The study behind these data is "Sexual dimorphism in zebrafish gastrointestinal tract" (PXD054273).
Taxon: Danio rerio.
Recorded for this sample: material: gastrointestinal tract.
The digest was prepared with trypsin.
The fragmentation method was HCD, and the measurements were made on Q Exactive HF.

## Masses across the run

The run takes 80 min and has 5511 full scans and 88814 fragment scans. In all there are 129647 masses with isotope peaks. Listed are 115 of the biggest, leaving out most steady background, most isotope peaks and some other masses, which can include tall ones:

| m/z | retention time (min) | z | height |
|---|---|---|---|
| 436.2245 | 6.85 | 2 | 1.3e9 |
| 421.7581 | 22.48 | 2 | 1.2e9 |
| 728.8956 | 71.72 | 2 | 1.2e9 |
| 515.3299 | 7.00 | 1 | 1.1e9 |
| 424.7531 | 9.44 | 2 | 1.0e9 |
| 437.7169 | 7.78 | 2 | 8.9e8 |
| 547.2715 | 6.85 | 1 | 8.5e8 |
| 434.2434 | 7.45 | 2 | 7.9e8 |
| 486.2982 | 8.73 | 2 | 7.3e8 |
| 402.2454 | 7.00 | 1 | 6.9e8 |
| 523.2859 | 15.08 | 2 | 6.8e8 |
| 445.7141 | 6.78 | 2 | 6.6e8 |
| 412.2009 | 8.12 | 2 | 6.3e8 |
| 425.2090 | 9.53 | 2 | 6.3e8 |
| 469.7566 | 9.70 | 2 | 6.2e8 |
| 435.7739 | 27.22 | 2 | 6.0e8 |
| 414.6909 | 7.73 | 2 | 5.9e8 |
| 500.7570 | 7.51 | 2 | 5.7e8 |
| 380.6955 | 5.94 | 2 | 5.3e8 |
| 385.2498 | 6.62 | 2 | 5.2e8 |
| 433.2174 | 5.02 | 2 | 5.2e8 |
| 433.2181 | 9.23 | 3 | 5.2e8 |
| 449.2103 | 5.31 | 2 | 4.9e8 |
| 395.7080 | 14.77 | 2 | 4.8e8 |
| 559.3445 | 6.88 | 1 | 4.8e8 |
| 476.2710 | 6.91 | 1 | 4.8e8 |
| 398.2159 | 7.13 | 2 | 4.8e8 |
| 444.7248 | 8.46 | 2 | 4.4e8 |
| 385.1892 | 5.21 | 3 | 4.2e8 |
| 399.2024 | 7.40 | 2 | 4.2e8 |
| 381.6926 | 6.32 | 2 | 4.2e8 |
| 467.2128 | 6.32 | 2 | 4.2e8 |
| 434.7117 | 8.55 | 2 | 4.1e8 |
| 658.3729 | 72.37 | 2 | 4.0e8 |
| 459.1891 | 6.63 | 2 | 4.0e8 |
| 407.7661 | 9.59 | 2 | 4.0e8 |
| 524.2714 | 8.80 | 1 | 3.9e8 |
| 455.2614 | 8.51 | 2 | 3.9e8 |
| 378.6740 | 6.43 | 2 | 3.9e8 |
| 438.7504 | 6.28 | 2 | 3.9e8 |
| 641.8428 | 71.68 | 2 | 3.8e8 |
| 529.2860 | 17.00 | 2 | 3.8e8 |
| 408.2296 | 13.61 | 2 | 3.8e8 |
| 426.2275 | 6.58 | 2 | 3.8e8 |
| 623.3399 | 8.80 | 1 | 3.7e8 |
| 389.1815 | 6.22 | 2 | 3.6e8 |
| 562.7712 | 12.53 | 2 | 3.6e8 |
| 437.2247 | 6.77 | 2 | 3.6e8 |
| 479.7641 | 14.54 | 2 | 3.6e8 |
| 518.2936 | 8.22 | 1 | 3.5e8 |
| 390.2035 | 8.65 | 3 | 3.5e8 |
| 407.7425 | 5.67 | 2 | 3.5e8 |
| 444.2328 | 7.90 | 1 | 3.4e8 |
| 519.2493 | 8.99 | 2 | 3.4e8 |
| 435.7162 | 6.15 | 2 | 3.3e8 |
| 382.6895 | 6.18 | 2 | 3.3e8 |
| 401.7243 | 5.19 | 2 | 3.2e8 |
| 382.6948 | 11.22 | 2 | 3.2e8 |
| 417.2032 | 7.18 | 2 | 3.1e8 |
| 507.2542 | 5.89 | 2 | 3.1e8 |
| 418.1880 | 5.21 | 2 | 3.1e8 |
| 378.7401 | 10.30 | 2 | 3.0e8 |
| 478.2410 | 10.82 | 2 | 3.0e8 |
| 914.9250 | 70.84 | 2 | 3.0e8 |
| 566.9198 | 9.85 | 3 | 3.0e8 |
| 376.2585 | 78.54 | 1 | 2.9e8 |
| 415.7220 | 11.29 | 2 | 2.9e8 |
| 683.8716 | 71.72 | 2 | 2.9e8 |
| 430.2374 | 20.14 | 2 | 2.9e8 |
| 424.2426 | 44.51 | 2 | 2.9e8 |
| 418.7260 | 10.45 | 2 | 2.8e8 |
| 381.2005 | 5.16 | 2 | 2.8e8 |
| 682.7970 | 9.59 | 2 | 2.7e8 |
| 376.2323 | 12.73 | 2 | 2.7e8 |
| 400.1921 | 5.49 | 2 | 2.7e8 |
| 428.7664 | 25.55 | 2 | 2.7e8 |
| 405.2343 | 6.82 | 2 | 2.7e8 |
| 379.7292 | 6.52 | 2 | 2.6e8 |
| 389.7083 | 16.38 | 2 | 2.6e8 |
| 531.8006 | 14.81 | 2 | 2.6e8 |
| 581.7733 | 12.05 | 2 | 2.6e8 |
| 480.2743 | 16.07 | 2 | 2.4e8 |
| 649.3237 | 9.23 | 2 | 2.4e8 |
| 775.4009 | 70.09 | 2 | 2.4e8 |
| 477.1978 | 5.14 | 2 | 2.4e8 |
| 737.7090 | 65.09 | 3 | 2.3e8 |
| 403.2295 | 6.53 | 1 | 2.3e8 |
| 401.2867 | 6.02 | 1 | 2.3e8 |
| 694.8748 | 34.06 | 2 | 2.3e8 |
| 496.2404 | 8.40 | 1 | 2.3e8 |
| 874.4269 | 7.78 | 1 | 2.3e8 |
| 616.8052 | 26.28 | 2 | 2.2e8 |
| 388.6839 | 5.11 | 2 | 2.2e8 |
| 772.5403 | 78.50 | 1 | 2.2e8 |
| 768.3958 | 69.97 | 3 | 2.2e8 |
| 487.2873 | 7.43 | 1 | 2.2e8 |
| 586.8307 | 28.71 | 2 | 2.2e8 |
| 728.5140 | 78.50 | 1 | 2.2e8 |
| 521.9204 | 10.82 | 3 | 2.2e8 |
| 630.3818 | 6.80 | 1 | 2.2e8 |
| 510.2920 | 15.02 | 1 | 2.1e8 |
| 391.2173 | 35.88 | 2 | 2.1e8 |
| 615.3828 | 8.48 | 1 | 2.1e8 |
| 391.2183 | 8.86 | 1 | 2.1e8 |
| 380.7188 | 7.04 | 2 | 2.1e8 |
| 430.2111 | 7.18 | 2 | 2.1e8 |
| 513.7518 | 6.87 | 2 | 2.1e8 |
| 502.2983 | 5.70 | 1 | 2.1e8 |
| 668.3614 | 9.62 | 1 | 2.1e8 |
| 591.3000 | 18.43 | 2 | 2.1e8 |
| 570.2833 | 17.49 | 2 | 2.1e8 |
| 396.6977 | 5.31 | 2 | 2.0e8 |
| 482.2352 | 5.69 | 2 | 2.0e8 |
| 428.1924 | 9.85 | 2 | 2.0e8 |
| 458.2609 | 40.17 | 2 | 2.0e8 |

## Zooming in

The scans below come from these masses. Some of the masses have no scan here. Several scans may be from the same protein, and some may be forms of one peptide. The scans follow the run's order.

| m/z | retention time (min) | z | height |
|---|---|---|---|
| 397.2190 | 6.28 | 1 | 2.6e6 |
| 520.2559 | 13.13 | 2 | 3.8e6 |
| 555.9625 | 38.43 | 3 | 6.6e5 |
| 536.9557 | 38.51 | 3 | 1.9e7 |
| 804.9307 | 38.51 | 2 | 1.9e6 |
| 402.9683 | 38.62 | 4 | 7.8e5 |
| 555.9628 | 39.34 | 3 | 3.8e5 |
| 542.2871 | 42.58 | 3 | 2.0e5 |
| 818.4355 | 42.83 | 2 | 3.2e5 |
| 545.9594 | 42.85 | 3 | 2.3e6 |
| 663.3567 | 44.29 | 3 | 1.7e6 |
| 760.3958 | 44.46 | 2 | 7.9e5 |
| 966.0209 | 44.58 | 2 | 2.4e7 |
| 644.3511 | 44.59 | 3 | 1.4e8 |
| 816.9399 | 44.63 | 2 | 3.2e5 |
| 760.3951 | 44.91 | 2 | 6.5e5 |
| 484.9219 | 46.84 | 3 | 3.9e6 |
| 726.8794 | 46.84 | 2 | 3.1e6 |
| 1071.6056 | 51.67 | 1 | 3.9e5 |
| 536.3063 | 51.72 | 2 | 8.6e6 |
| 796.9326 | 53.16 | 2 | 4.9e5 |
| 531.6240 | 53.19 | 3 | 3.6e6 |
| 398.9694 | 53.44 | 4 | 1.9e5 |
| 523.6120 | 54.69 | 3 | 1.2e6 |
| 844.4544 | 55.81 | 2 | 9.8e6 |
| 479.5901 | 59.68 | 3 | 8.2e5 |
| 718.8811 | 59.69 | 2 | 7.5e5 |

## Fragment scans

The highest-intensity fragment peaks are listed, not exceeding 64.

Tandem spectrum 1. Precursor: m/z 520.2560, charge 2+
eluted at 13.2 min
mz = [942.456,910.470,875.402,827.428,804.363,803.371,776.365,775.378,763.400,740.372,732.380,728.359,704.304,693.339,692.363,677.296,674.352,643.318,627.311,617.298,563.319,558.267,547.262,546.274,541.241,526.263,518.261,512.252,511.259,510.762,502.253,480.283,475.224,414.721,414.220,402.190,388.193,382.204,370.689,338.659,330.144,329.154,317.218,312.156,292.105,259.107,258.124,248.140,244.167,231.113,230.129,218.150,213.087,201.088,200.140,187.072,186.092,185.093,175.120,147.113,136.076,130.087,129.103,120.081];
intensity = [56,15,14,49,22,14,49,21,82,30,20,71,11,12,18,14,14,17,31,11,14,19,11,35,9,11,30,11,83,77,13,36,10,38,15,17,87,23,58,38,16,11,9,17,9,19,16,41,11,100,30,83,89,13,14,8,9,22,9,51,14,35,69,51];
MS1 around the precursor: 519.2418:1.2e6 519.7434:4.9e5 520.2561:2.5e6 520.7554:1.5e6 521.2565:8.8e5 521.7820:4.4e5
Labelled peaks: 175.120 (y1) | 526.263 (y4) | 627.311 (y5) | 728.359 (y6) | 827.428 (y7) | 414.220 (y7++) | 942.456 (y8) | 213.087 (b2) | 312.156 (b3) | 185.093 (a2) | 136.076 (imm Y)
Best match: PDVTTTYSR (0.99)
From: Sucrase-isomaltase, intestinal (si, A0AC58HWA7)

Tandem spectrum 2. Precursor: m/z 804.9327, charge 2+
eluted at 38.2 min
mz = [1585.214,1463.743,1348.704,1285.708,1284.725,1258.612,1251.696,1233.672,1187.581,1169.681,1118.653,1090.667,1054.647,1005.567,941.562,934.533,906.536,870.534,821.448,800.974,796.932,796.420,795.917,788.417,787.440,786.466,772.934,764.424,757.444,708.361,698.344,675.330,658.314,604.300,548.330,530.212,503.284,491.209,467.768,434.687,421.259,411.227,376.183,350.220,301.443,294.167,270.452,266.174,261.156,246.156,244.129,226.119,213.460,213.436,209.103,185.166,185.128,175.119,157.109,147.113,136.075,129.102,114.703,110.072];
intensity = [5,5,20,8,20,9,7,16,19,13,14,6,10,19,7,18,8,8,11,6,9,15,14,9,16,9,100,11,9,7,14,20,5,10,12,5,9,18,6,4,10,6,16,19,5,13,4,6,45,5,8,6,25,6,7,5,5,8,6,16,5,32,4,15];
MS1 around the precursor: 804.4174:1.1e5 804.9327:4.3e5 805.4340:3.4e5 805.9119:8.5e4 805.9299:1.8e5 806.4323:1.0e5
Labelled peaks: 147.113 (y1) | 261.156 (y2) | 376.183 (y3) | 491.209 (y4) | 604.300 (y5) | 675.330 (y6) | 788.417 (y7) | 294.167 (b2) | 708.361 (b6) | 821.448 (b7) | 411.227 (b7++) | 934.533 (b8) | 467.768 (b8++) | 1005.567 (b9) | 503.284 (b9++) | 1118.653 (b10) | 1233.672 (b11) | 1348.704 (b12) | 129.102 (y1-H2O) | 244.129 (y2-NH3) | 1251.696 (y12-CH4SO) | 757.444 (b7-CH4SO) | 870.534 (b8-CH4SO) | 1054.647 (b10-CH4SO) | 1169.681 (b11-CH4SO) | 266.174 (a2) | 906.536 (a8) | 772.934 (p-CH4SO++) | 795.917 (p-H2O++) | 796.420 (p-NH3++) | 185.128 (internal IA) | 110.072 (imm H)
Best match: RHPM(+15.99)GLIIALDDNK (0.99)
From: Sucrase-isomaltase, intestinal (si, A0AC58HWA7)

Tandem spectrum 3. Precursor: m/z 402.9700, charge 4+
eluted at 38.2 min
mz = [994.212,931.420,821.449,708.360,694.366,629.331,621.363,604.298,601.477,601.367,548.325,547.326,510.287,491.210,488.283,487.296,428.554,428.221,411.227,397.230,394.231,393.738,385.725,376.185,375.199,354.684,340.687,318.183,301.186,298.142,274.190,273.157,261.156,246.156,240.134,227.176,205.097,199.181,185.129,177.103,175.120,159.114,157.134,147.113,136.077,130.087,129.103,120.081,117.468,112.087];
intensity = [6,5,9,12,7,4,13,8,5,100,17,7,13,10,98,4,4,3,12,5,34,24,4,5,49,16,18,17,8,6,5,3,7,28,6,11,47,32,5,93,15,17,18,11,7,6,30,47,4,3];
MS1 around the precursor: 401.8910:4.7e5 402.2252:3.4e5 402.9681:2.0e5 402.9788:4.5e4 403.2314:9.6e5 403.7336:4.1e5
The same neutral mass as scan 2, at another charge and at about the same time. Shared peaks include that scan's b6, b7, b7++, y1, y2, y3, y4 and y5.
Labelled peaks: 147.113 (y1) | 261.156 (y2) | 376.185 (y3) | 491.210 (y4) | 604.298 (y5) | 298.142 (b5++) | 708.360 (b6) | 354.684 (b6++) | 821.449 (b7) | 411.227 (b7++) | 129.103 (y1-H2O) | 130.087 (y1-NH3) | 112.087 (imm R-NH3)
Best match: RHPM(+15.99)GLIIALDDNK (0.90)
From: Sucrase-isomaltase, intestinal (si, A0AC58HWA7)

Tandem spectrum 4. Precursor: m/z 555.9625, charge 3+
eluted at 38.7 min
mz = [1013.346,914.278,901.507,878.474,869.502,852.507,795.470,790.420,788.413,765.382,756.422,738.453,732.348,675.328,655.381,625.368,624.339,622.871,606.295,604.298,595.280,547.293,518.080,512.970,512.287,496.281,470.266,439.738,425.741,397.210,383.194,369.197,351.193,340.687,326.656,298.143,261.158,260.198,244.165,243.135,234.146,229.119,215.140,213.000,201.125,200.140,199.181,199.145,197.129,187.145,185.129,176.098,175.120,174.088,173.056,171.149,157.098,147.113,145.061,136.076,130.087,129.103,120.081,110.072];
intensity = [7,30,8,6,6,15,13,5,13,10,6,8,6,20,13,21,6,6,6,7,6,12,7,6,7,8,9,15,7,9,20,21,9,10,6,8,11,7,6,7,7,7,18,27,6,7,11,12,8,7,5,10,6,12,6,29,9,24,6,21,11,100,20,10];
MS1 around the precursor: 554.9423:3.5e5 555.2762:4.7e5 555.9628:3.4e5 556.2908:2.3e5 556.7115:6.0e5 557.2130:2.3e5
Labelled peaks: 147.113 (y1) | 261.158 (y2) | 604.298 (y5) | 675.328 (y6) | 788.413 (y7) | 901.507 (y8) | 351.193 (b2) | 176.098 (b2++) | 595.280 (b4) | 298.143 (b4++) | 326.656 (b5++) | 765.382 (b6) | 383.194 (b6++) | 878.474 (b7) | 439.738 (b7++) | 496.281 (b8++) | 129.103 (y1-H2O) | 130.087 (y1-NH3) | 110.072 (imm H)
Best match: RH(+57.02)PM(+15.99)GLIIALDDNK (0.40); or (+57.02)-RHPM(+15.99)GLIIALDDNK (0.30)
From: Sucrase-isomaltase, intestinal (si, A0AC58HWA7), if the peptide is right

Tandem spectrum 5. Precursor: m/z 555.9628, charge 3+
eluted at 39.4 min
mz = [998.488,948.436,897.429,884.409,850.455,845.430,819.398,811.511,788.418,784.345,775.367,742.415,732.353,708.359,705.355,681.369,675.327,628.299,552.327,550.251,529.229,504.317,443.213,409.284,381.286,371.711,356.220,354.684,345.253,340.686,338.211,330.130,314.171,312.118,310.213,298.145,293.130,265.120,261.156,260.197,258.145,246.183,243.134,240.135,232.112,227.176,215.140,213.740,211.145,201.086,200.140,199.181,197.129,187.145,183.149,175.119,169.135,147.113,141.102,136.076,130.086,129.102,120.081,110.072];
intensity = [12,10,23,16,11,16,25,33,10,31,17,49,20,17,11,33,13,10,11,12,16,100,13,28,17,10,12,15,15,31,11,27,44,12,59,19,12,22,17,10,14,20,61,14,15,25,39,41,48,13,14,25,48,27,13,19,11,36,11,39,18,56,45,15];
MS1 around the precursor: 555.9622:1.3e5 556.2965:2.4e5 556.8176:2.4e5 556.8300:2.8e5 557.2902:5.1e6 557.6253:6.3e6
Labelled peaks: 147.113 (y1) | 261.156 (y2) | 732.353 (y6) | 845.430 (y7) | 298.145 (b5++) | 708.359 (b6) | 354.684 (b6++) | 129.102 (y1-H2O) | 130.086 (y1-NH3) | 110.072 (imm H)
Best match: RHPM(+15.99)GLIIALD(+57.02)DNK (0.20); or RHPM(+15.99)GLIIALDD(+57.02)NK (0.20)
From: Sucrase-isomaltase, intestinal (si, A0AC58HWA7), if the peptide is right

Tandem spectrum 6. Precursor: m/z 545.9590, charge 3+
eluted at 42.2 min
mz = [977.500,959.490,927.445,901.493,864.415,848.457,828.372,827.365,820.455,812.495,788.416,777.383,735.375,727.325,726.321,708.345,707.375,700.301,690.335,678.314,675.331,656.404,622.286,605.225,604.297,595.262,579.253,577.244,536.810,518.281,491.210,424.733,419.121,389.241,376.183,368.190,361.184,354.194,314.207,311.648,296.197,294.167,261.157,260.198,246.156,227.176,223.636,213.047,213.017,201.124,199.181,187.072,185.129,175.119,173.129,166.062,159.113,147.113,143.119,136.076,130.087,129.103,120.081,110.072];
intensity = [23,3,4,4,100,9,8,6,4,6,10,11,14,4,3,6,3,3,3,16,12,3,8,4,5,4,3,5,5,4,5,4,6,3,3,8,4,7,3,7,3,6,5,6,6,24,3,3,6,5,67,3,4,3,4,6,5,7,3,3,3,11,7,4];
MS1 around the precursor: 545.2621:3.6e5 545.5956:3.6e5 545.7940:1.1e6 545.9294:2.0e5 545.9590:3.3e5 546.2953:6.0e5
Labelled peaks: -
Best match: unidentified

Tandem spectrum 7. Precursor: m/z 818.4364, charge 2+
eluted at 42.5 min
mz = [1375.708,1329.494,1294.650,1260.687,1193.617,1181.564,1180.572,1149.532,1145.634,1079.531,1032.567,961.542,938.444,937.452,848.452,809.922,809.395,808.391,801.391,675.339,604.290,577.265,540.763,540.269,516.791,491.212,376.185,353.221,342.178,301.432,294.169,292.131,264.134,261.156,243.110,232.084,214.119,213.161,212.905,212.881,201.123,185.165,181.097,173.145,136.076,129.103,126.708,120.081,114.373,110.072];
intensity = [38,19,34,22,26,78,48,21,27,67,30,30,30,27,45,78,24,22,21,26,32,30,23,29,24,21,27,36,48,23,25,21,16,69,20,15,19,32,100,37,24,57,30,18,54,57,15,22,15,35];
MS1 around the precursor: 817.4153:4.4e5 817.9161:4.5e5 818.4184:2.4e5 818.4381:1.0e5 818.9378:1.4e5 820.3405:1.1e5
Labelled peaks: -
Best match: unknown

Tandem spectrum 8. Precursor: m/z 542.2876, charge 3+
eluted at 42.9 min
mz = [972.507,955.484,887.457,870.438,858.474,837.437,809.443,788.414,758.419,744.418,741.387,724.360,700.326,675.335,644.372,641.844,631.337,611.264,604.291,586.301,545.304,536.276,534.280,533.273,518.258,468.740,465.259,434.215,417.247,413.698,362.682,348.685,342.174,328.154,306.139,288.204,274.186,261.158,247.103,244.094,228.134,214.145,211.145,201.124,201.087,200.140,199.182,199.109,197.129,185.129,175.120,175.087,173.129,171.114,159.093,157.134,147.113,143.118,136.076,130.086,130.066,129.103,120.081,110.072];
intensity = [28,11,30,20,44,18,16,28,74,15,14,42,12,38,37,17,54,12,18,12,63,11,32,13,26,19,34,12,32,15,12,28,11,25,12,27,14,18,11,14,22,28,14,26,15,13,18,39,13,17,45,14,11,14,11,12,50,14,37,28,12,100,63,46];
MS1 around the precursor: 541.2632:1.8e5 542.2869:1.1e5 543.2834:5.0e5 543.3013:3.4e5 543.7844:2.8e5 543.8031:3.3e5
Against scan 3, this peptide measures about 15.99 Da heavier. The peaks in common include scan 3's y1, y2 and y5. Shifted by that mass, divided by the ion's charge: scan 3's b5++ to 306.139, b6 to 724.360, b6++ to 362.682, b7 to 837.437.
Labelled peaks: 147.113 (y1) | 261.158 (y2) | 604.291 (y5) | 675.335 (y6) | 788.414 (y7) | 611.264 (b5) | 306.139 (b5++) | 724.360 (b6) | 362.682 (b6++) | 837.437 (b7) | 129.103 (y1-H2O) | 130.086 (y1-NH3) | 809.443 (a7) | 536.276 (p-H2O+++) | 110.072 (imm H)
Best match: RHP(+15.99)M(+15.99)GLIIALDDNK (0.65); or RH(+15.99)PM(+15.99)GLIIALDDNK (0.05)
From: Sucrase-isomaltase, intestinal (si, A0AC58HWA7), if the peptide is right

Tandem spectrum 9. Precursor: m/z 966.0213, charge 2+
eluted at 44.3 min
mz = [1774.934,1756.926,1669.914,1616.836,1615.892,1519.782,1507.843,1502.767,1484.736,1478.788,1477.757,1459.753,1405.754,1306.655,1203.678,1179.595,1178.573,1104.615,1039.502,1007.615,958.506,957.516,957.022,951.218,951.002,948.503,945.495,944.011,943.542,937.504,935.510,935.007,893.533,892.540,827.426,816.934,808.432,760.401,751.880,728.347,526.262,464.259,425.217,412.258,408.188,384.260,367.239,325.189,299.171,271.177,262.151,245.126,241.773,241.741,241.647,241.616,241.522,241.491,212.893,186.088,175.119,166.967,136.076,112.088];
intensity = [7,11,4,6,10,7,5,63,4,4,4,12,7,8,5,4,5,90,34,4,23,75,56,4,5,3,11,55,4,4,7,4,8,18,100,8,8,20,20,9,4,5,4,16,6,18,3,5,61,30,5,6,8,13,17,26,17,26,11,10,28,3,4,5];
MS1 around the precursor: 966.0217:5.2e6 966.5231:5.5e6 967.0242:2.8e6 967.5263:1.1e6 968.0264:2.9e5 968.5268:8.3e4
Against scan 1, the neutral mass is about 891.53 Da heavier. Recurring here: scan 1's y1, y4, y6 and y7. Moved by the same mass: that scan's b2 to 1104.615 (b11 here), b3 to 1203.678 (b12 here).
Labelled peaks: 175.119 (y1) | 262.151 (y2) | 425.217 (y3) | 526.262 (y4) | 728.347 (y6) | 827.426 (y7) | 1039.502 (y9) | 1519.782 (y13) | 760.401 (y13++) | 816.934 (y14++) | 937.504 (y17++) | 186.088 (b3) | 299.171 (b4) | 412.258 (b5) | 892.540 (b9) | 1104.615 (b11) | 1203.678 (b12) | 1405.754 (b14) | 1669.914 (b16) | 1756.926 (b17) | 245.126 (y2-NH3) | 408.188 (y3-NH3) | 1178.573 (y10-NH3) | 1306.655 (y11-NH3) | 1502.767 (y13-NH3) | 751.880 (y13-NH3++) | 808.432 (y14-NH3++) | 271.177 (a4) | 384.260 (a5) | 957.022 (p-H2O++) | 957.516 (p-NH3++) | 325.189 (internal PVQ) | 112.088 (imm R-NH3) | 136.076 (imm Y)
Best match: GGAILPVQRPDVTTTYSR (0.99)
From: Sucrase-isomaltase, intestinal (si, A0AC58HWA7)

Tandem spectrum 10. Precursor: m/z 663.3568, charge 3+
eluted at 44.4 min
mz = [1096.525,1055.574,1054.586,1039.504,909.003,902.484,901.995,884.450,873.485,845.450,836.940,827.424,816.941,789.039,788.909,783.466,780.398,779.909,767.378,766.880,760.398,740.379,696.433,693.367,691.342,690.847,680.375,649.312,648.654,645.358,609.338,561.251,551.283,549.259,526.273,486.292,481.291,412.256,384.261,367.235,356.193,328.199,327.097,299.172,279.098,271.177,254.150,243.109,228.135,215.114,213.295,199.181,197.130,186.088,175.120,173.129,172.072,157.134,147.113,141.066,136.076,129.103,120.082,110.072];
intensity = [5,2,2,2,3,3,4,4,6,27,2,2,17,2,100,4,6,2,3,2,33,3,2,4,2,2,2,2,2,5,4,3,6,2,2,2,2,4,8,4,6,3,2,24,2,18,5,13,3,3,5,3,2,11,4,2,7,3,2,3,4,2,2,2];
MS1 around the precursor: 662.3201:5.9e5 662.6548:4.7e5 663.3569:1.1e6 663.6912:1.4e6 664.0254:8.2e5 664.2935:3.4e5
Labelled peaks: -
Best match: no confident match

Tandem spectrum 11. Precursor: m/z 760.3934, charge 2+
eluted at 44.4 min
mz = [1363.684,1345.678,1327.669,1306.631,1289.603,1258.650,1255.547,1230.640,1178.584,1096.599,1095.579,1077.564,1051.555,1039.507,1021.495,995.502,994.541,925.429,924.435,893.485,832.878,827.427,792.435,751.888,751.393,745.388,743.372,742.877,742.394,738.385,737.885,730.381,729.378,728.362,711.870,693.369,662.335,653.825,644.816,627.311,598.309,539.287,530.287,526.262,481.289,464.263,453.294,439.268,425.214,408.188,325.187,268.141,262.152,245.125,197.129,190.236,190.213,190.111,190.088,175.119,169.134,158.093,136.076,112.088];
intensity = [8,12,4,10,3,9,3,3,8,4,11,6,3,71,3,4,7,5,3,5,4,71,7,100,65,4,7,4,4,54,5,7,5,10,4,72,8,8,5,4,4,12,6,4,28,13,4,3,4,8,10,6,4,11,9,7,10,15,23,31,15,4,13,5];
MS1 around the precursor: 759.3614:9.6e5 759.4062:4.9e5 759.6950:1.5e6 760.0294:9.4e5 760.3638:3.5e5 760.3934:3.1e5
Compared with scan 9, the neutral mass is about 411.26 Da lighter. Recurring here: that scan's y1, y2, y3, y4, y6, y7 and y9. Shifted by that mass: scan 9's b9 to 481.289 (b4 here), b11 to 693.369 (b6 here), b12 to 792.435 (b7 here), b16 to 1258.650 (b11 here), b17 to 1345.678 (b12 here).
Labelled peaks: 175.119 (y1) | 262.152 (y2) | 425.214 (y3) | 526.262 (y4) | 627.311 (y5) | 728.362 (y6) | 827.427 (y7) | 1039.507 (y9) | 598.309 (y10++) | 662.335 (y11++) | 711.870 (y12++) | 197.129 (b2) | 325.187 (b3) | 481.289 (b4) | 693.369 (b6) | 792.435 (b7) | 893.485 (b8) | 994.541 (b9) | 1095.579 (b10) | 1258.650 (b11) | 1345.678 (b12) | 158.093 (y1-NH3) | 245.125 (y2-NH3) | 408.188 (y3-NH3) | 924.435 (y8-H2O) | 925.429 (y8-NH3) | 1021.495 (y9-H2O) | 1178.584 (y10-NH3) | 1306.631 (y11-NH3) | 653.825 (y11-NH3++) | 464.263 (b4-NH3) | 1077.564 (b10-H2O) | 539.287 (b10-H2O++) | 1327.669 (b12-H2O) | 169.134 (a2) | 453.294 (a4) | 751.393 (p-H2O++) | 751.888 (p-NH3++) | 112.088 (imm R-NH3) | 136.076 (imm Y)
Best match: PVQRPDVTTTYSR (0.99)
From: Sucrase-isomaltase, intestinal (si, A0AC58HWA7)

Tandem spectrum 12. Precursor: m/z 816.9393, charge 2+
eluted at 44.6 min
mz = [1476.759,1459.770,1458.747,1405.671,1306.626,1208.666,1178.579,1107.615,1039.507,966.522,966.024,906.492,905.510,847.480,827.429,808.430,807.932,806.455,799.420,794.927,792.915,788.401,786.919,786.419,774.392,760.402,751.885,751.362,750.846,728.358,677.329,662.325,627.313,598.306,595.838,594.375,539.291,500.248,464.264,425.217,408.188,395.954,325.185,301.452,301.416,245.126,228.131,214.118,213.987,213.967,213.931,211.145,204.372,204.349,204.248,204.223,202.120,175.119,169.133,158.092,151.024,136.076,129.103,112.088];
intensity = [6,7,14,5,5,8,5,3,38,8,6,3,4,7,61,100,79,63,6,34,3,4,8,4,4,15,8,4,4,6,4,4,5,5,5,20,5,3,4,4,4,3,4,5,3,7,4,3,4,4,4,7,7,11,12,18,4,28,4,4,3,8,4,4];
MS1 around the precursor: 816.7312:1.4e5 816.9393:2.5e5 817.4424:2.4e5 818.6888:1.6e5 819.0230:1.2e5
Relative to scan 11, this peptide measures about 113.09 Da heavier. Recurring here: scan 11's y1, y3, y5, y6, y7, y9 and y10++. Shifted by that mass: scan 11's b4 to 594.375 (b5 here), b6 to 806.455 (b7 here), b7 to 905.510 (b8 here), b9 to 1107.615 (b10 here), b10 to 1208.666 (b11 here).
Labelled peaks: 175.119 (y1) | 425.217 (y3) | 627.313 (y5) | 728.358 (y6) | 827.429 (y7) | 1039.507 (y9) | 598.306 (y10++) | 760.402 (y13++) | 211.145 (b2) | 594.375 (b5) | 806.455 (b7) | 905.510 (b8) | 1107.615 (b10) | 1208.666 (b11) | 1458.747 (b13) | 158.092 (y1-NH3) | 245.126 (y2-NH3) | 408.188 (y3-NH3) | 1178.579 (y10-NH3) | 1306.626 (y11-NH3) | 751.885 (y13-NH3++) | 595.838 (b11-H2O++) | 807.932 (p-H2O++) | 808.430 (p-NH3++) | 325.185 (internal PVQ) | 112.088 (imm R-NH3) | 136.076 (imm Y)
Best match: LPVQRPDVTTTYSR (0.99)
From: Sucrase-isomaltase, intestinal (si, A0AC58HWA7)

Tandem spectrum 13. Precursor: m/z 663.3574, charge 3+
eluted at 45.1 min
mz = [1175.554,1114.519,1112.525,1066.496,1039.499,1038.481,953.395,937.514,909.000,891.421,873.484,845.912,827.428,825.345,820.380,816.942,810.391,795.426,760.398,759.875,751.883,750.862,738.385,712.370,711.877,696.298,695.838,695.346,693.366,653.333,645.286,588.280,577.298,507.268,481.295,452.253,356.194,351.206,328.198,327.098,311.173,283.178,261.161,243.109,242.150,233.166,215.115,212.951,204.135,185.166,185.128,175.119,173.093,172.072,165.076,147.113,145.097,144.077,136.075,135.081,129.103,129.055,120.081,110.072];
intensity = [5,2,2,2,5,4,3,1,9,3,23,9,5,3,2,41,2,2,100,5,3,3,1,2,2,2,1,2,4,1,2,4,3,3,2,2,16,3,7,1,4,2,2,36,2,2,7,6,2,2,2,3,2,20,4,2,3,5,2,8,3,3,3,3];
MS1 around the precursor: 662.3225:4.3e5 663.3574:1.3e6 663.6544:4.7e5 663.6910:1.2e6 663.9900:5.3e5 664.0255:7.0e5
Against scan 9, this peptide measures about 57.02 Da heavier. The peaks in common include that scan's y1, y7, y9, y13++, y14++ and y17++. Shifted by that mass: scan 9's b3 to 243.109, b4 to 356.194.
Labelled peaks: 175.119 (y1) | 827.428 (y7) | 1039.499 (y9) | 711.877 (y12++) | 760.398 (y13++) | 816.942 (y14++) | 873.484 (y15++) | 909.000 (y16++) | 937.514 (y17++) | 172.072 (b2) | 243.109 (b3) | 356.194 (b4) | 653.333 (y11-H2O++) | 751.883 (y13-NH3++) | 144.077 (a2) | 215.115 (a3) | 328.198 (a4) | 185.128 (internal AI) | 242.150 (internal GAI) | 693.366 (internal PVQRPD) | 136.075 (imm Y)
Best match: (+57.02)-GGAILPVQRPDVTTTYSR (0.85)
From: Sucrase-isomaltase, intestinal (si, A0AC58HWA7)

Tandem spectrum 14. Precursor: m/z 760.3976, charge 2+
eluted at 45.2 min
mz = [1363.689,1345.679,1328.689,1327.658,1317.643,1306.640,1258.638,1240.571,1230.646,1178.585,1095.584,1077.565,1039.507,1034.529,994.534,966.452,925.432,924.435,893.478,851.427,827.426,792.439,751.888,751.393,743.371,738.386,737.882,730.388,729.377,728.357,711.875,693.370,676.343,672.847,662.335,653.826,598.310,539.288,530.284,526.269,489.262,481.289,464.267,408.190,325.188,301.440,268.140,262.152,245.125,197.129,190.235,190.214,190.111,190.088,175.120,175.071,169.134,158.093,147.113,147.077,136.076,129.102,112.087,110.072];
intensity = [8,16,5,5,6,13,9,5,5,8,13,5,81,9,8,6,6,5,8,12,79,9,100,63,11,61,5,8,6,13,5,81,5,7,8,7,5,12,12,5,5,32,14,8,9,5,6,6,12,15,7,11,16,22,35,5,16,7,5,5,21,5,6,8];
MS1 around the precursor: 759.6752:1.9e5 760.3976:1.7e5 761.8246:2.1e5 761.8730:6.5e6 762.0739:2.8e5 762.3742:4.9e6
Same precursor as scan 11. Recurring here: that scan's y2, y4, y6, y7, y9, y10++, y11++ and y12++.
Labelled peaks: 175.120 (y1) | 262.152 (y2) | 526.269 (y4) | 728.357 (y6) | 827.426 (y7) | 1039.507 (y9) | 598.310 (y10++) | 662.335 (y11++) | 711.875 (y12++) | 197.129 (b2) | 325.188 (b3) | 481.289 (b4) | 693.370 (b6) | 792.439 (b7) | 893.478 (b8) | 994.534 (b9) | 1095.584 (b10) | 1258.638 (b11) | 1345.679 (b12) | 158.093 (y1-NH3) | 245.125 (y2-NH3) | 408.190 (y3-NH3) | 924.435 (y8-H2O) | 925.432 (y8-NH3) | 1178.585 (y10-NH3) | 1306.640 (y11-NH3) | 653.826 (y11-NH3++) | 464.267 (b4-NH3) | 676.343 (b6-NH3) | 489.262 (b9-NH3++) | 1077.565 (b10-H2O) | 539.288 (b10-H2O++) | 1327.658 (b12-H2O) | 169.134 (a2) | 1230.646 (a11) | 751.393 (p-H2O++) | 751.888 (p-NH3++) | 112.087 (imm R-NH3) | 136.076 (imm Y)
Best match: PVQRPDVTTTYSR (0.99)
From: Sucrase-isomaltase, intestinal (si, A0AC58HWA7)

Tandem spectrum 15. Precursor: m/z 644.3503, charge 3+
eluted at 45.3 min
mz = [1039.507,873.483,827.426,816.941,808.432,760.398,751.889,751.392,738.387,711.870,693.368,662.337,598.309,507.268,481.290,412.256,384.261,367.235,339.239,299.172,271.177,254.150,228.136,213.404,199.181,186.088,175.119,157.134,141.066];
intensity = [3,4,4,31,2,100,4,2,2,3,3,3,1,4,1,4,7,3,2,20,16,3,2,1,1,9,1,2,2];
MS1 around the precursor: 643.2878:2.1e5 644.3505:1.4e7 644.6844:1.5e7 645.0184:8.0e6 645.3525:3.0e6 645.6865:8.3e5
The same neutral mass as scan 9, at another charge. Recurring here: that scan's b3, b4, b5, y1, y7, y9, y13++ and y14++.
Labelled peaks: 175.119 (y1) | 827.426 (y7) | 1039.507 (y9) | 598.309 (y10++) | 662.337 (y11++) | 711.870 (y12++) | 760.398 (y13++) | 816.941 (y14++) | 873.483 (y15++) | 186.088 (b3) | 299.172 (b4) | 412.256 (b5) | 751.392 (y13-H2O++) | 751.889 (y13-NH3++) | 808.432 (y14-NH3++) | 271.177 (a4) | 384.261 (a5) | 228.136 (internal VQ) | 481.290 (internal PVQR) | 693.368 (internal PVQRPD)
Best match: GGAILPVQRPDVTTTYSR (0.99)
From: Sucrase-isomaltase, intestinal (si, A0AC58HWA7)

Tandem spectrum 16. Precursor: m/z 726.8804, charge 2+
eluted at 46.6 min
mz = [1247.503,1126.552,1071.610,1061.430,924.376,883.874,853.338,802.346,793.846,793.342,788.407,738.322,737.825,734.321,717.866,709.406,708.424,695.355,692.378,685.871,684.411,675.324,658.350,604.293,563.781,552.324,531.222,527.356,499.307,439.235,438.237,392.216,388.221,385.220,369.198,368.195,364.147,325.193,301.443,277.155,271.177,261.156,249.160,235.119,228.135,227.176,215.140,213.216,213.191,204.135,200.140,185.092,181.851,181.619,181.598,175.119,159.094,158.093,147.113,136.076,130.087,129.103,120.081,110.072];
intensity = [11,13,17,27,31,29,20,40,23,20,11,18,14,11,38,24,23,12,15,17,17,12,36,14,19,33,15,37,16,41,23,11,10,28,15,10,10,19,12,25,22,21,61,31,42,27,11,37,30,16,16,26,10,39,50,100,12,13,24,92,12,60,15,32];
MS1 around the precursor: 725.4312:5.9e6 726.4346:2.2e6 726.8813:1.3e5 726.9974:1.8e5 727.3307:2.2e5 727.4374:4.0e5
Relative to scan 2, the neutral mass is about 156.10 Da lighter. The peaks in common include that scan's y1, y2, y5, y6 and y7.
Labelled peaks: 147.113 (y1) | 261.156 (y2) | 604.293 (y5) | 675.324 (y6) | 788.407 (y7) | 1071.610 (y10) | 658.350 (y12++) | 235.119 (b2) | 129.103 (y1-H2O) | 130.087 (y1-NH3) | 364.147 (b3-H2O) | 110.072 (imm H)
Best match: HPM(+15.99)GLIIALDDNK (0.99)
From: Sucrase-isomaltase, intestinal (si, A0AC58HWA7)

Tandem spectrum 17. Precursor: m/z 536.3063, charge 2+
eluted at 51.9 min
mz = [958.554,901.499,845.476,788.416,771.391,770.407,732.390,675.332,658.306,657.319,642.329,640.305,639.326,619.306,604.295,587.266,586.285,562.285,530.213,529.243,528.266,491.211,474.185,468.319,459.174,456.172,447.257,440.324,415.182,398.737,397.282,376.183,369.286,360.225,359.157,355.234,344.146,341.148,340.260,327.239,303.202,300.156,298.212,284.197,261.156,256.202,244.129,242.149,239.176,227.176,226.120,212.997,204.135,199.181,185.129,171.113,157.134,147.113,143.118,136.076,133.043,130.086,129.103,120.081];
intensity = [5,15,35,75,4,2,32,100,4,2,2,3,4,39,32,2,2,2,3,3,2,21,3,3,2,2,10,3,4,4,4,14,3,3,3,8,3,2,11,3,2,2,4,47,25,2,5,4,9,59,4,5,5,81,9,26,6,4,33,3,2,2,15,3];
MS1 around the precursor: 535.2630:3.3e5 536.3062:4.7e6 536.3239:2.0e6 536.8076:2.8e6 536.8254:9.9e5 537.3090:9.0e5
Compared with scan 16, this peptide measures about 381.15 Da lighter. The peaks in common include that scan's y1, y2, y5, y6 and y7.
Labelled peaks: 147.113 (y1) | 261.156 (y2) | 376.183 (y3) | 491.211 (y4) | 604.295 (y5) | 675.332 (y6) | 788.416 (y7) | 901.499 (y8) | 171.113 (b2) | 284.197 (b3) | 397.282 (b4) | 468.319 (b5) | 129.103 (y1-H2O) | 130.086 (y1-NH3) | 244.129 (y2-NH3) | 359.157 (y3-NH3) | 474.185 (y4-NH3) | 586.285 (y5-H2O) | 587.266 (y5-NH3) | 657.319 (y6-H2O) | 658.306 (y6-NH3) | 770.407 (y7-H2O) | 771.391 (y7-NH3) | 143.118 (a2) | 256.202 (a3) | 369.286 (a4) | 440.324 (a5) | 157.134 (internal IA-CO) | 185.129 (internal IA) | 199.181 (internal LI-CO) | 227.176 (internal LI) | 298.212 (internal IIA) | 300.156 (internal ALD) | 340.260 (internal LII) | 344.146 (internal LDD) | 415.182 (internal ALDD)
Best match: GLIIALDDNK (0.99)
From: Sucrase-isomaltase, intestinal (si, A0AC58HWA7)

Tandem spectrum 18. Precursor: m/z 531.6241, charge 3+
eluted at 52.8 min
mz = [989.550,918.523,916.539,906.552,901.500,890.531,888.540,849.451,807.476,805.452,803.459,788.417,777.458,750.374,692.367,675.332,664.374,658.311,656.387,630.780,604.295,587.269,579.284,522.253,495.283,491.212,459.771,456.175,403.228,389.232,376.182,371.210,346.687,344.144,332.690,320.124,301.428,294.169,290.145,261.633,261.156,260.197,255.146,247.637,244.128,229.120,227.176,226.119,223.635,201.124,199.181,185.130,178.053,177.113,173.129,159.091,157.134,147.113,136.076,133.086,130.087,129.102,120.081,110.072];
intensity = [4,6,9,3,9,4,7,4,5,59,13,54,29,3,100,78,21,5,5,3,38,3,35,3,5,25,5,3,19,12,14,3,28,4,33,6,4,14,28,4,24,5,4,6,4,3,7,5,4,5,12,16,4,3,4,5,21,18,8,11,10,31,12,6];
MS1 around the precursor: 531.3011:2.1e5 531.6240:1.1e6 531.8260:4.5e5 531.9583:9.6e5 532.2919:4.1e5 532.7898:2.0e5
Compared with scan 2, the neutral mass is about 16.00 Da lighter. Shared peaks include that scan's b2, y1, y2, y3, y4, y5, y6 and y7. Shifted by that mass, divided by the ion's charge: scan 2's b6 to 692.367, b7 to 805.452, b7++ to 403.228, b8++ to 459.771.
Labelled peaks: 147.113 (y1) | 261.156 (y2) | 376.182 (y3) | 491.212 (y4) | 604.295 (y5) | 675.332 (y6) | 788.417 (y7) | 901.500 (y8) | 294.169 (b2) | 261.633 (b4++) | 579.284 (b5) | 290.145 (b5++) | 692.367 (b6) | 346.687 (b6++) | 805.452 (b7) | 403.228 (b7++) | 459.771 (b8++) | 129.102 (y1-H2O) | 130.087 (y1-NH3) | 244.128 (y2-NH3) | 587.269 (y5-NH3) | 658.311 (y6-NH3) | 664.374 (a6) | 777.458 (a7) | 157.134 (internal IA-CO) | 185.130 (internal IA) | 199.181 (internal LI-CO) | 201.124 (internal LD-CO) | 227.176 (internal LI) | 229.120 (internal LD) | 344.144 (internal LDD) | 110.072 (imm H)
Best match: RHPMGLIIALDDNK (0.99)
From: Sucrase-isomaltase, intestinal (si, A0AC58HWA7)

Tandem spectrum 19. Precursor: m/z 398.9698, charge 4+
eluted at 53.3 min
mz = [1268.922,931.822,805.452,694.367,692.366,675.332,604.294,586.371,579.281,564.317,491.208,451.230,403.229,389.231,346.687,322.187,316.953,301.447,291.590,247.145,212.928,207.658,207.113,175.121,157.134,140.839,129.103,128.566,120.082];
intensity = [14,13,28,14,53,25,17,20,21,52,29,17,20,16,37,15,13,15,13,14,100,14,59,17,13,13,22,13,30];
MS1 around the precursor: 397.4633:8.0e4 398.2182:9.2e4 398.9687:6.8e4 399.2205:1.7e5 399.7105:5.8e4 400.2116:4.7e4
The same neutral mass as scan 18, in a different charge state. The peaks in common include scan 18's b5, b6, b6++, b7, b7++, y4, y5 and y6.
Labelled peaks: 491.208 (y4) | 604.294 (y5) | 675.332 (y6) | 579.281 (b5) | 692.366 (b6) | 346.687 (b6++) | 805.452 (b7) | 403.229 (b7++) | 129.103 (y1-H2O)
Best match: RHPMGLIIALDDNK (0.90)
From: Sucrase-isomaltase, intestinal (si, A0AC58HWA7)

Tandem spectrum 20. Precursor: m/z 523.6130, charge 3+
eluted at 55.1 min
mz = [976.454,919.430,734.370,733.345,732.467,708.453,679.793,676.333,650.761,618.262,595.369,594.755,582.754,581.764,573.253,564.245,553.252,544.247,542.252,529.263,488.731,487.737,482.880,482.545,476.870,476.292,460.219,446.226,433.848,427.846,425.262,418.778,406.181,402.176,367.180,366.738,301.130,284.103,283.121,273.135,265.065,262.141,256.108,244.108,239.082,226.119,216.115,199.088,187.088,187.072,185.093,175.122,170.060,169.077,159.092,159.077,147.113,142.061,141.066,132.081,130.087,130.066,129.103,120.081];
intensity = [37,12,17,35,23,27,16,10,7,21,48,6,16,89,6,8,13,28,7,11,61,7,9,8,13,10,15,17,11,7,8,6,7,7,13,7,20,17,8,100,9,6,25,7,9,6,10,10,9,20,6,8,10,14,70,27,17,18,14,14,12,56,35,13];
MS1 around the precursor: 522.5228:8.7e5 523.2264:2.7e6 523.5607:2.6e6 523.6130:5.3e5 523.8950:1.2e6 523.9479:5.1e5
Labelled peaks: 175.122 (y1) | 425.262 (y3) | 595.369 (y5) | 708.453 (y6) | 418.778 (y7++) | 476.292 (y8++) | 618.262 (b5) | 487.737 (b8++) | 406.181 (b3-H2O)
Best match: M(+15.99)YLPD(-18.01)DKLGLHLR (0.35)
From: Sucrase-isomaltase, intestinal (si, A0AC58HWA7), if the peptide is right

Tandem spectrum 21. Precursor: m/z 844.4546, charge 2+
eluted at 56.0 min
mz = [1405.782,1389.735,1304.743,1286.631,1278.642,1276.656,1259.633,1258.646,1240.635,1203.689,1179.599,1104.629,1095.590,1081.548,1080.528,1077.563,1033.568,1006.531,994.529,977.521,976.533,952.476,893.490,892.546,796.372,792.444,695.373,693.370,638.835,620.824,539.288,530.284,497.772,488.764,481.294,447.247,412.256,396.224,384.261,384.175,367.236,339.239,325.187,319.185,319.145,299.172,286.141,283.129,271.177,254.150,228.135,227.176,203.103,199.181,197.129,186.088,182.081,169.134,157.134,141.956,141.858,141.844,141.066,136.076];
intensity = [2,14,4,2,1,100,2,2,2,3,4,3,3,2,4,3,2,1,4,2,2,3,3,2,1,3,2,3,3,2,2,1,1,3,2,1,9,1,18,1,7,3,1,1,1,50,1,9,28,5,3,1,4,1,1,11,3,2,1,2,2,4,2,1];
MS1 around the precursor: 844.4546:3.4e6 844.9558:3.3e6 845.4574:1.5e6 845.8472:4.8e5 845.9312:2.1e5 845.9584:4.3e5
Against scan 9, the neutral mass is about 243.13 Da lighter. Shared peaks include that scan's b3, b4, b5, b9, b11, b12 and b14. Moved by the same mass, divided by the ion's charge: scan 9's y3 to 182.081 (y1 here), y4 to 283.129 (y2 here), y9 to 796.372 (y7 here), y13 to 1276.656 (y11 here), y13++ to 638.835 (y11++ here).
Labelled peaks: 182.081 (y1) | 283.129 (y2) | 384.175 (y3) | 796.372 (y7) | 952.476 (y8) | 1080.528 (y9) | 1179.599 (y10) | 1276.656 (y11) | 638.835 (y11++) | 1389.735 (y12) | 695.373 (y12++) | 186.088 (b3) | 299.172 (b4) | 412.256 (b5) | 892.546 (b9) | 1104.629 (b11) | 1203.689 (b12) | 1304.743 (b13) | 1405.782 (b14) | 1258.646 (y11-H2O) | 1259.633 (y11-NH3) | 271.177 (a4) | 384.261 (a5) | 169.134 (internal PV-CO) | 197.129 (internal PV) | 199.181 (internal IL-CO) | 203.103 (internal TT) | 227.176 (internal IL) | 228.135 (internal VQ) | 325.187 (internal PVQ) | 693.370 (internal PVQRPD) | 136.076 (imm Y)
Best match: GGAILPVQRPDVTTTY (0.99)
From: Sucrase-isomaltase, intestinal (si, A0AC58HWA7)

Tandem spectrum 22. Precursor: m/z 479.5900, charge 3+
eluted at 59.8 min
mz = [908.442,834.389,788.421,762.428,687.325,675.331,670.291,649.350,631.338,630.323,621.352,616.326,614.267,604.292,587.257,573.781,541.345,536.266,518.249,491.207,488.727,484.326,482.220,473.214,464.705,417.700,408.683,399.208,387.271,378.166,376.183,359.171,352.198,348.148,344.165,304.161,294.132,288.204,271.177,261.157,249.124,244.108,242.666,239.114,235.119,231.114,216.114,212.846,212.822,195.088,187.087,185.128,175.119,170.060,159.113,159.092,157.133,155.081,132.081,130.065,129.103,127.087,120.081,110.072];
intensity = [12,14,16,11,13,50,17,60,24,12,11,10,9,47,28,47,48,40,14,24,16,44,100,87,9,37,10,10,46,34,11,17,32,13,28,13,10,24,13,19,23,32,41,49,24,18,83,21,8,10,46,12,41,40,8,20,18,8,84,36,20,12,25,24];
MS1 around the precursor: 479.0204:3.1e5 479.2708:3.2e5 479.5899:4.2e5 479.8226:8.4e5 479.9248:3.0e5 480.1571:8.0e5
Relative to scan 16, this peptide measures about 16.00 Da lighter. Shared peaks include that scan's b2, y2, y5, y6 and y7.
Labelled peaks: 261.157 (y2) | 376.183 (y3) | 491.207 (y4) | 604.292 (y5) | 675.331 (y6) | 788.421 (y7) | 235.119 (b2) | 536.266 (b5) | 649.350 (b6) | 762.428 (b7) | 129.103 (y1-H2O) | 348.148 (b3-H2O) | 518.249 (b5-H2O) | 631.338 (b6-H2O) | 621.352 (a6) | 399.208 (internal PMGL) | 110.072 (imm H)
Best match: HPMGLIIALDDNK (0.99)
From: Sucrase-isomaltase, intestinal (si, A0AC58HWA7)
Apparently also in the isolation window: THIVGSDEHLGILGPVIR (4+, m/z 479.02): 175.119 (y1) | 239.114 (b2) | 288.204 (y2) | 352.198 (b3) | 387.271 (y3) | 484.326 (y4) | 541.345 (y5)

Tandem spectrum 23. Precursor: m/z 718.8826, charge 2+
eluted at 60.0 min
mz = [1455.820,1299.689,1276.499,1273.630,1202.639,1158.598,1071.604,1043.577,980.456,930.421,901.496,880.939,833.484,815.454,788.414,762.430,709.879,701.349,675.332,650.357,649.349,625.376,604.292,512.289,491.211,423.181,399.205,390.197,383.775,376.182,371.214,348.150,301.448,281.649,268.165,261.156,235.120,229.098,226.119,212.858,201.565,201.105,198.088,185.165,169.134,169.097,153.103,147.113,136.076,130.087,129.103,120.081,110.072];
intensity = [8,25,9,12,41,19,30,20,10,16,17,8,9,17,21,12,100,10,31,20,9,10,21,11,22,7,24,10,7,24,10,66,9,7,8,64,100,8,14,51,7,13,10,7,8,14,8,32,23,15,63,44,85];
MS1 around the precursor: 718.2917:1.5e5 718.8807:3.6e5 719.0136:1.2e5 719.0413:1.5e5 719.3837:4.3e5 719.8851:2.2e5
Same neutral mass as scan 22, in a different charge state and at about the same time. The peaks in common include that scan's b6, b7, y2, y3, y4, y5, y6 and y7.
Labelled peaks: 147.113 (y1) | 261.156 (y2) | 376.182 (y3) | 491.211 (y4) | 604.292 (y5) | 675.332 (y6) | 788.414 (y7) | 901.496 (y8) | 1071.604 (y10) | 1202.639 (y11) | 1299.689 (y12) | 650.357 (y12++) | 235.120 (b2) | 423.181 (b4) | 649.349 (b6) | 762.430 (b7) | 833.484 (b8) | 129.103 (y1-H2O) | 130.087 (y1-NH3) | 348.150 (b3-H2O) | 815.454 (b8-H2O) | 1043.577 (b10-H2O) | 1158.598 (b11-H2O) | 1273.630 (b12-NH3) | 709.879 (p-H2O++) | 201.105 (internal PM-CO) | 229.098 (internal PM) | 399.205 (internal PMGL) | 512.289 (internal PMGLI) | 625.376 (internal PMGLII) | 110.072 (imm H)
Best match: HPMGLIIALDDNK (0.99)
From: Sucrase-isomaltase, intestinal (si, A0AC58HWA7)

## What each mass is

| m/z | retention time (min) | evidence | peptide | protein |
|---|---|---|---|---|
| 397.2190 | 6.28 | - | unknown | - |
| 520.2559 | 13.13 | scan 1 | PDVTTTYSR | Sucrase-isomaltase, intestinal (A0AC58HWA7) |
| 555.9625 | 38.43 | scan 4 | RH(+57.02)PM(+15.99)GLIIALDDNK (only a guess) | Sucrase-isomaltase, intestinal (A0AC58HWA7), if the peptide is right |
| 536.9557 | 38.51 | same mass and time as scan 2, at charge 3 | RHPM(+15.99)GLIIALDDNK | Sucrase-isomaltase, intestinal (A0AC58HWA7) |
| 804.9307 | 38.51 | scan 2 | RHPM(+15.99)GLIIALDDNK | Sucrase-isomaltase, intestinal (A0AC58HWA7) |
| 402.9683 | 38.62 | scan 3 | RHPM(+15.99)GLIIALDDNK | Sucrase-isomaltase, intestinal (A0AC58HWA7) |
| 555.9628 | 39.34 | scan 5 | RHPM(+15.99)GLIIALD(+57.02)DNK (only a guess) | Sucrase-isomaltase, intestinal (A0AC58HWA7), if the peptide is right |
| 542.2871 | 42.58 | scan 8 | RHP(+15.99)M(+15.99)GLIIALDDNK (uncertain) | Sucrase-isomaltase, intestinal (A0AC58HWA7), if the peptide is right |
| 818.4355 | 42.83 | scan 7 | unknown | - |
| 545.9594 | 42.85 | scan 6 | unknown | - |
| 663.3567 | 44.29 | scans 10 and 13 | (+57.02)-GGAILPVQRPDVTTTYSR | Sucrase-isomaltase, intestinal (A0AC58HWA7) |
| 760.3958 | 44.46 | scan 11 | PVQRPDVTTTYSR | Sucrase-isomaltase, intestinal (A0AC58HWA7) |
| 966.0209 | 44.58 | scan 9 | GGAILPVQRPDVTTTYSR | Sucrase-isomaltase, intestinal (A0AC58HWA7) |
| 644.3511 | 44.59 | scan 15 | GGAILPVQRPDVTTTYSR | Sucrase-isomaltase, intestinal (A0AC58HWA7) |
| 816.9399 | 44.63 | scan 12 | LPVQRPDVTTTYSR | Sucrase-isomaltase, intestinal (A0AC58HWA7) |
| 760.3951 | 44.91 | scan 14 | PVQRPDVTTTYSR | Sucrase-isomaltase, intestinal (A0AC58HWA7) |
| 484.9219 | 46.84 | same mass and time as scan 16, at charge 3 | HPM(+15.99)GLIIALDDNK | Sucrase-isomaltase, intestinal (A0AC58HWA7) |
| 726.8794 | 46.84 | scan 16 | HPM(+15.99)GLIIALDDNK | Sucrase-isomaltase, intestinal (A0AC58HWA7) |
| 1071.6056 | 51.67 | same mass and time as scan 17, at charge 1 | GLIIALDDNK | Sucrase-isomaltase, intestinal (A0AC58HWA7) |
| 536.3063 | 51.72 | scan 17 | GLIIALDDNK | Sucrase-isomaltase, intestinal (A0AC58HWA7) |
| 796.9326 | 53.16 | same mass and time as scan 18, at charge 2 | RHPMGLIIALDDNK | Sucrase-isomaltase, intestinal (A0AC58HWA7) |
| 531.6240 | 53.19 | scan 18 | RHPMGLIIALDDNK | Sucrase-isomaltase, intestinal (A0AC58HWA7) |
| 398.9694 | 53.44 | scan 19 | RHPMGLIIALDDNK | Sucrase-isomaltase, intestinal (A0AC58HWA7) |
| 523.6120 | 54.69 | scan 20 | M(+15.99)YLPD(-18.01)DKLGLHLR (only a guess) | Sucrase-isomaltase, intestinal (A0AC58HWA7), if the peptide is right |
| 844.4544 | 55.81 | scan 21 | GGAILPVQRPDVTTTY | Sucrase-isomaltase, intestinal (A0AC58HWA7) |
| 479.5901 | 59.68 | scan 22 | HPMGLIIALDDNK | Sucrase-isomaltase, intestinal (A0AC58HWA7) |
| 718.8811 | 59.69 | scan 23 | HPMGLIIALDDNK | Sucrase-isomaltase, intestinal (A0AC58HWA7) |

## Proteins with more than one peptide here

- Scans 1, 2, 3, 9, 11, 12, 13, 14, 15, 16, 17, 18, 19, 21, 22 and 23: 8 peptides of Sucrase-isomaltase, intestinal (si, A0AC58HWA7). These scans cover residues 780-811 of its 1809 residues. Scans 4, 5, 8 and 20 may belong here too.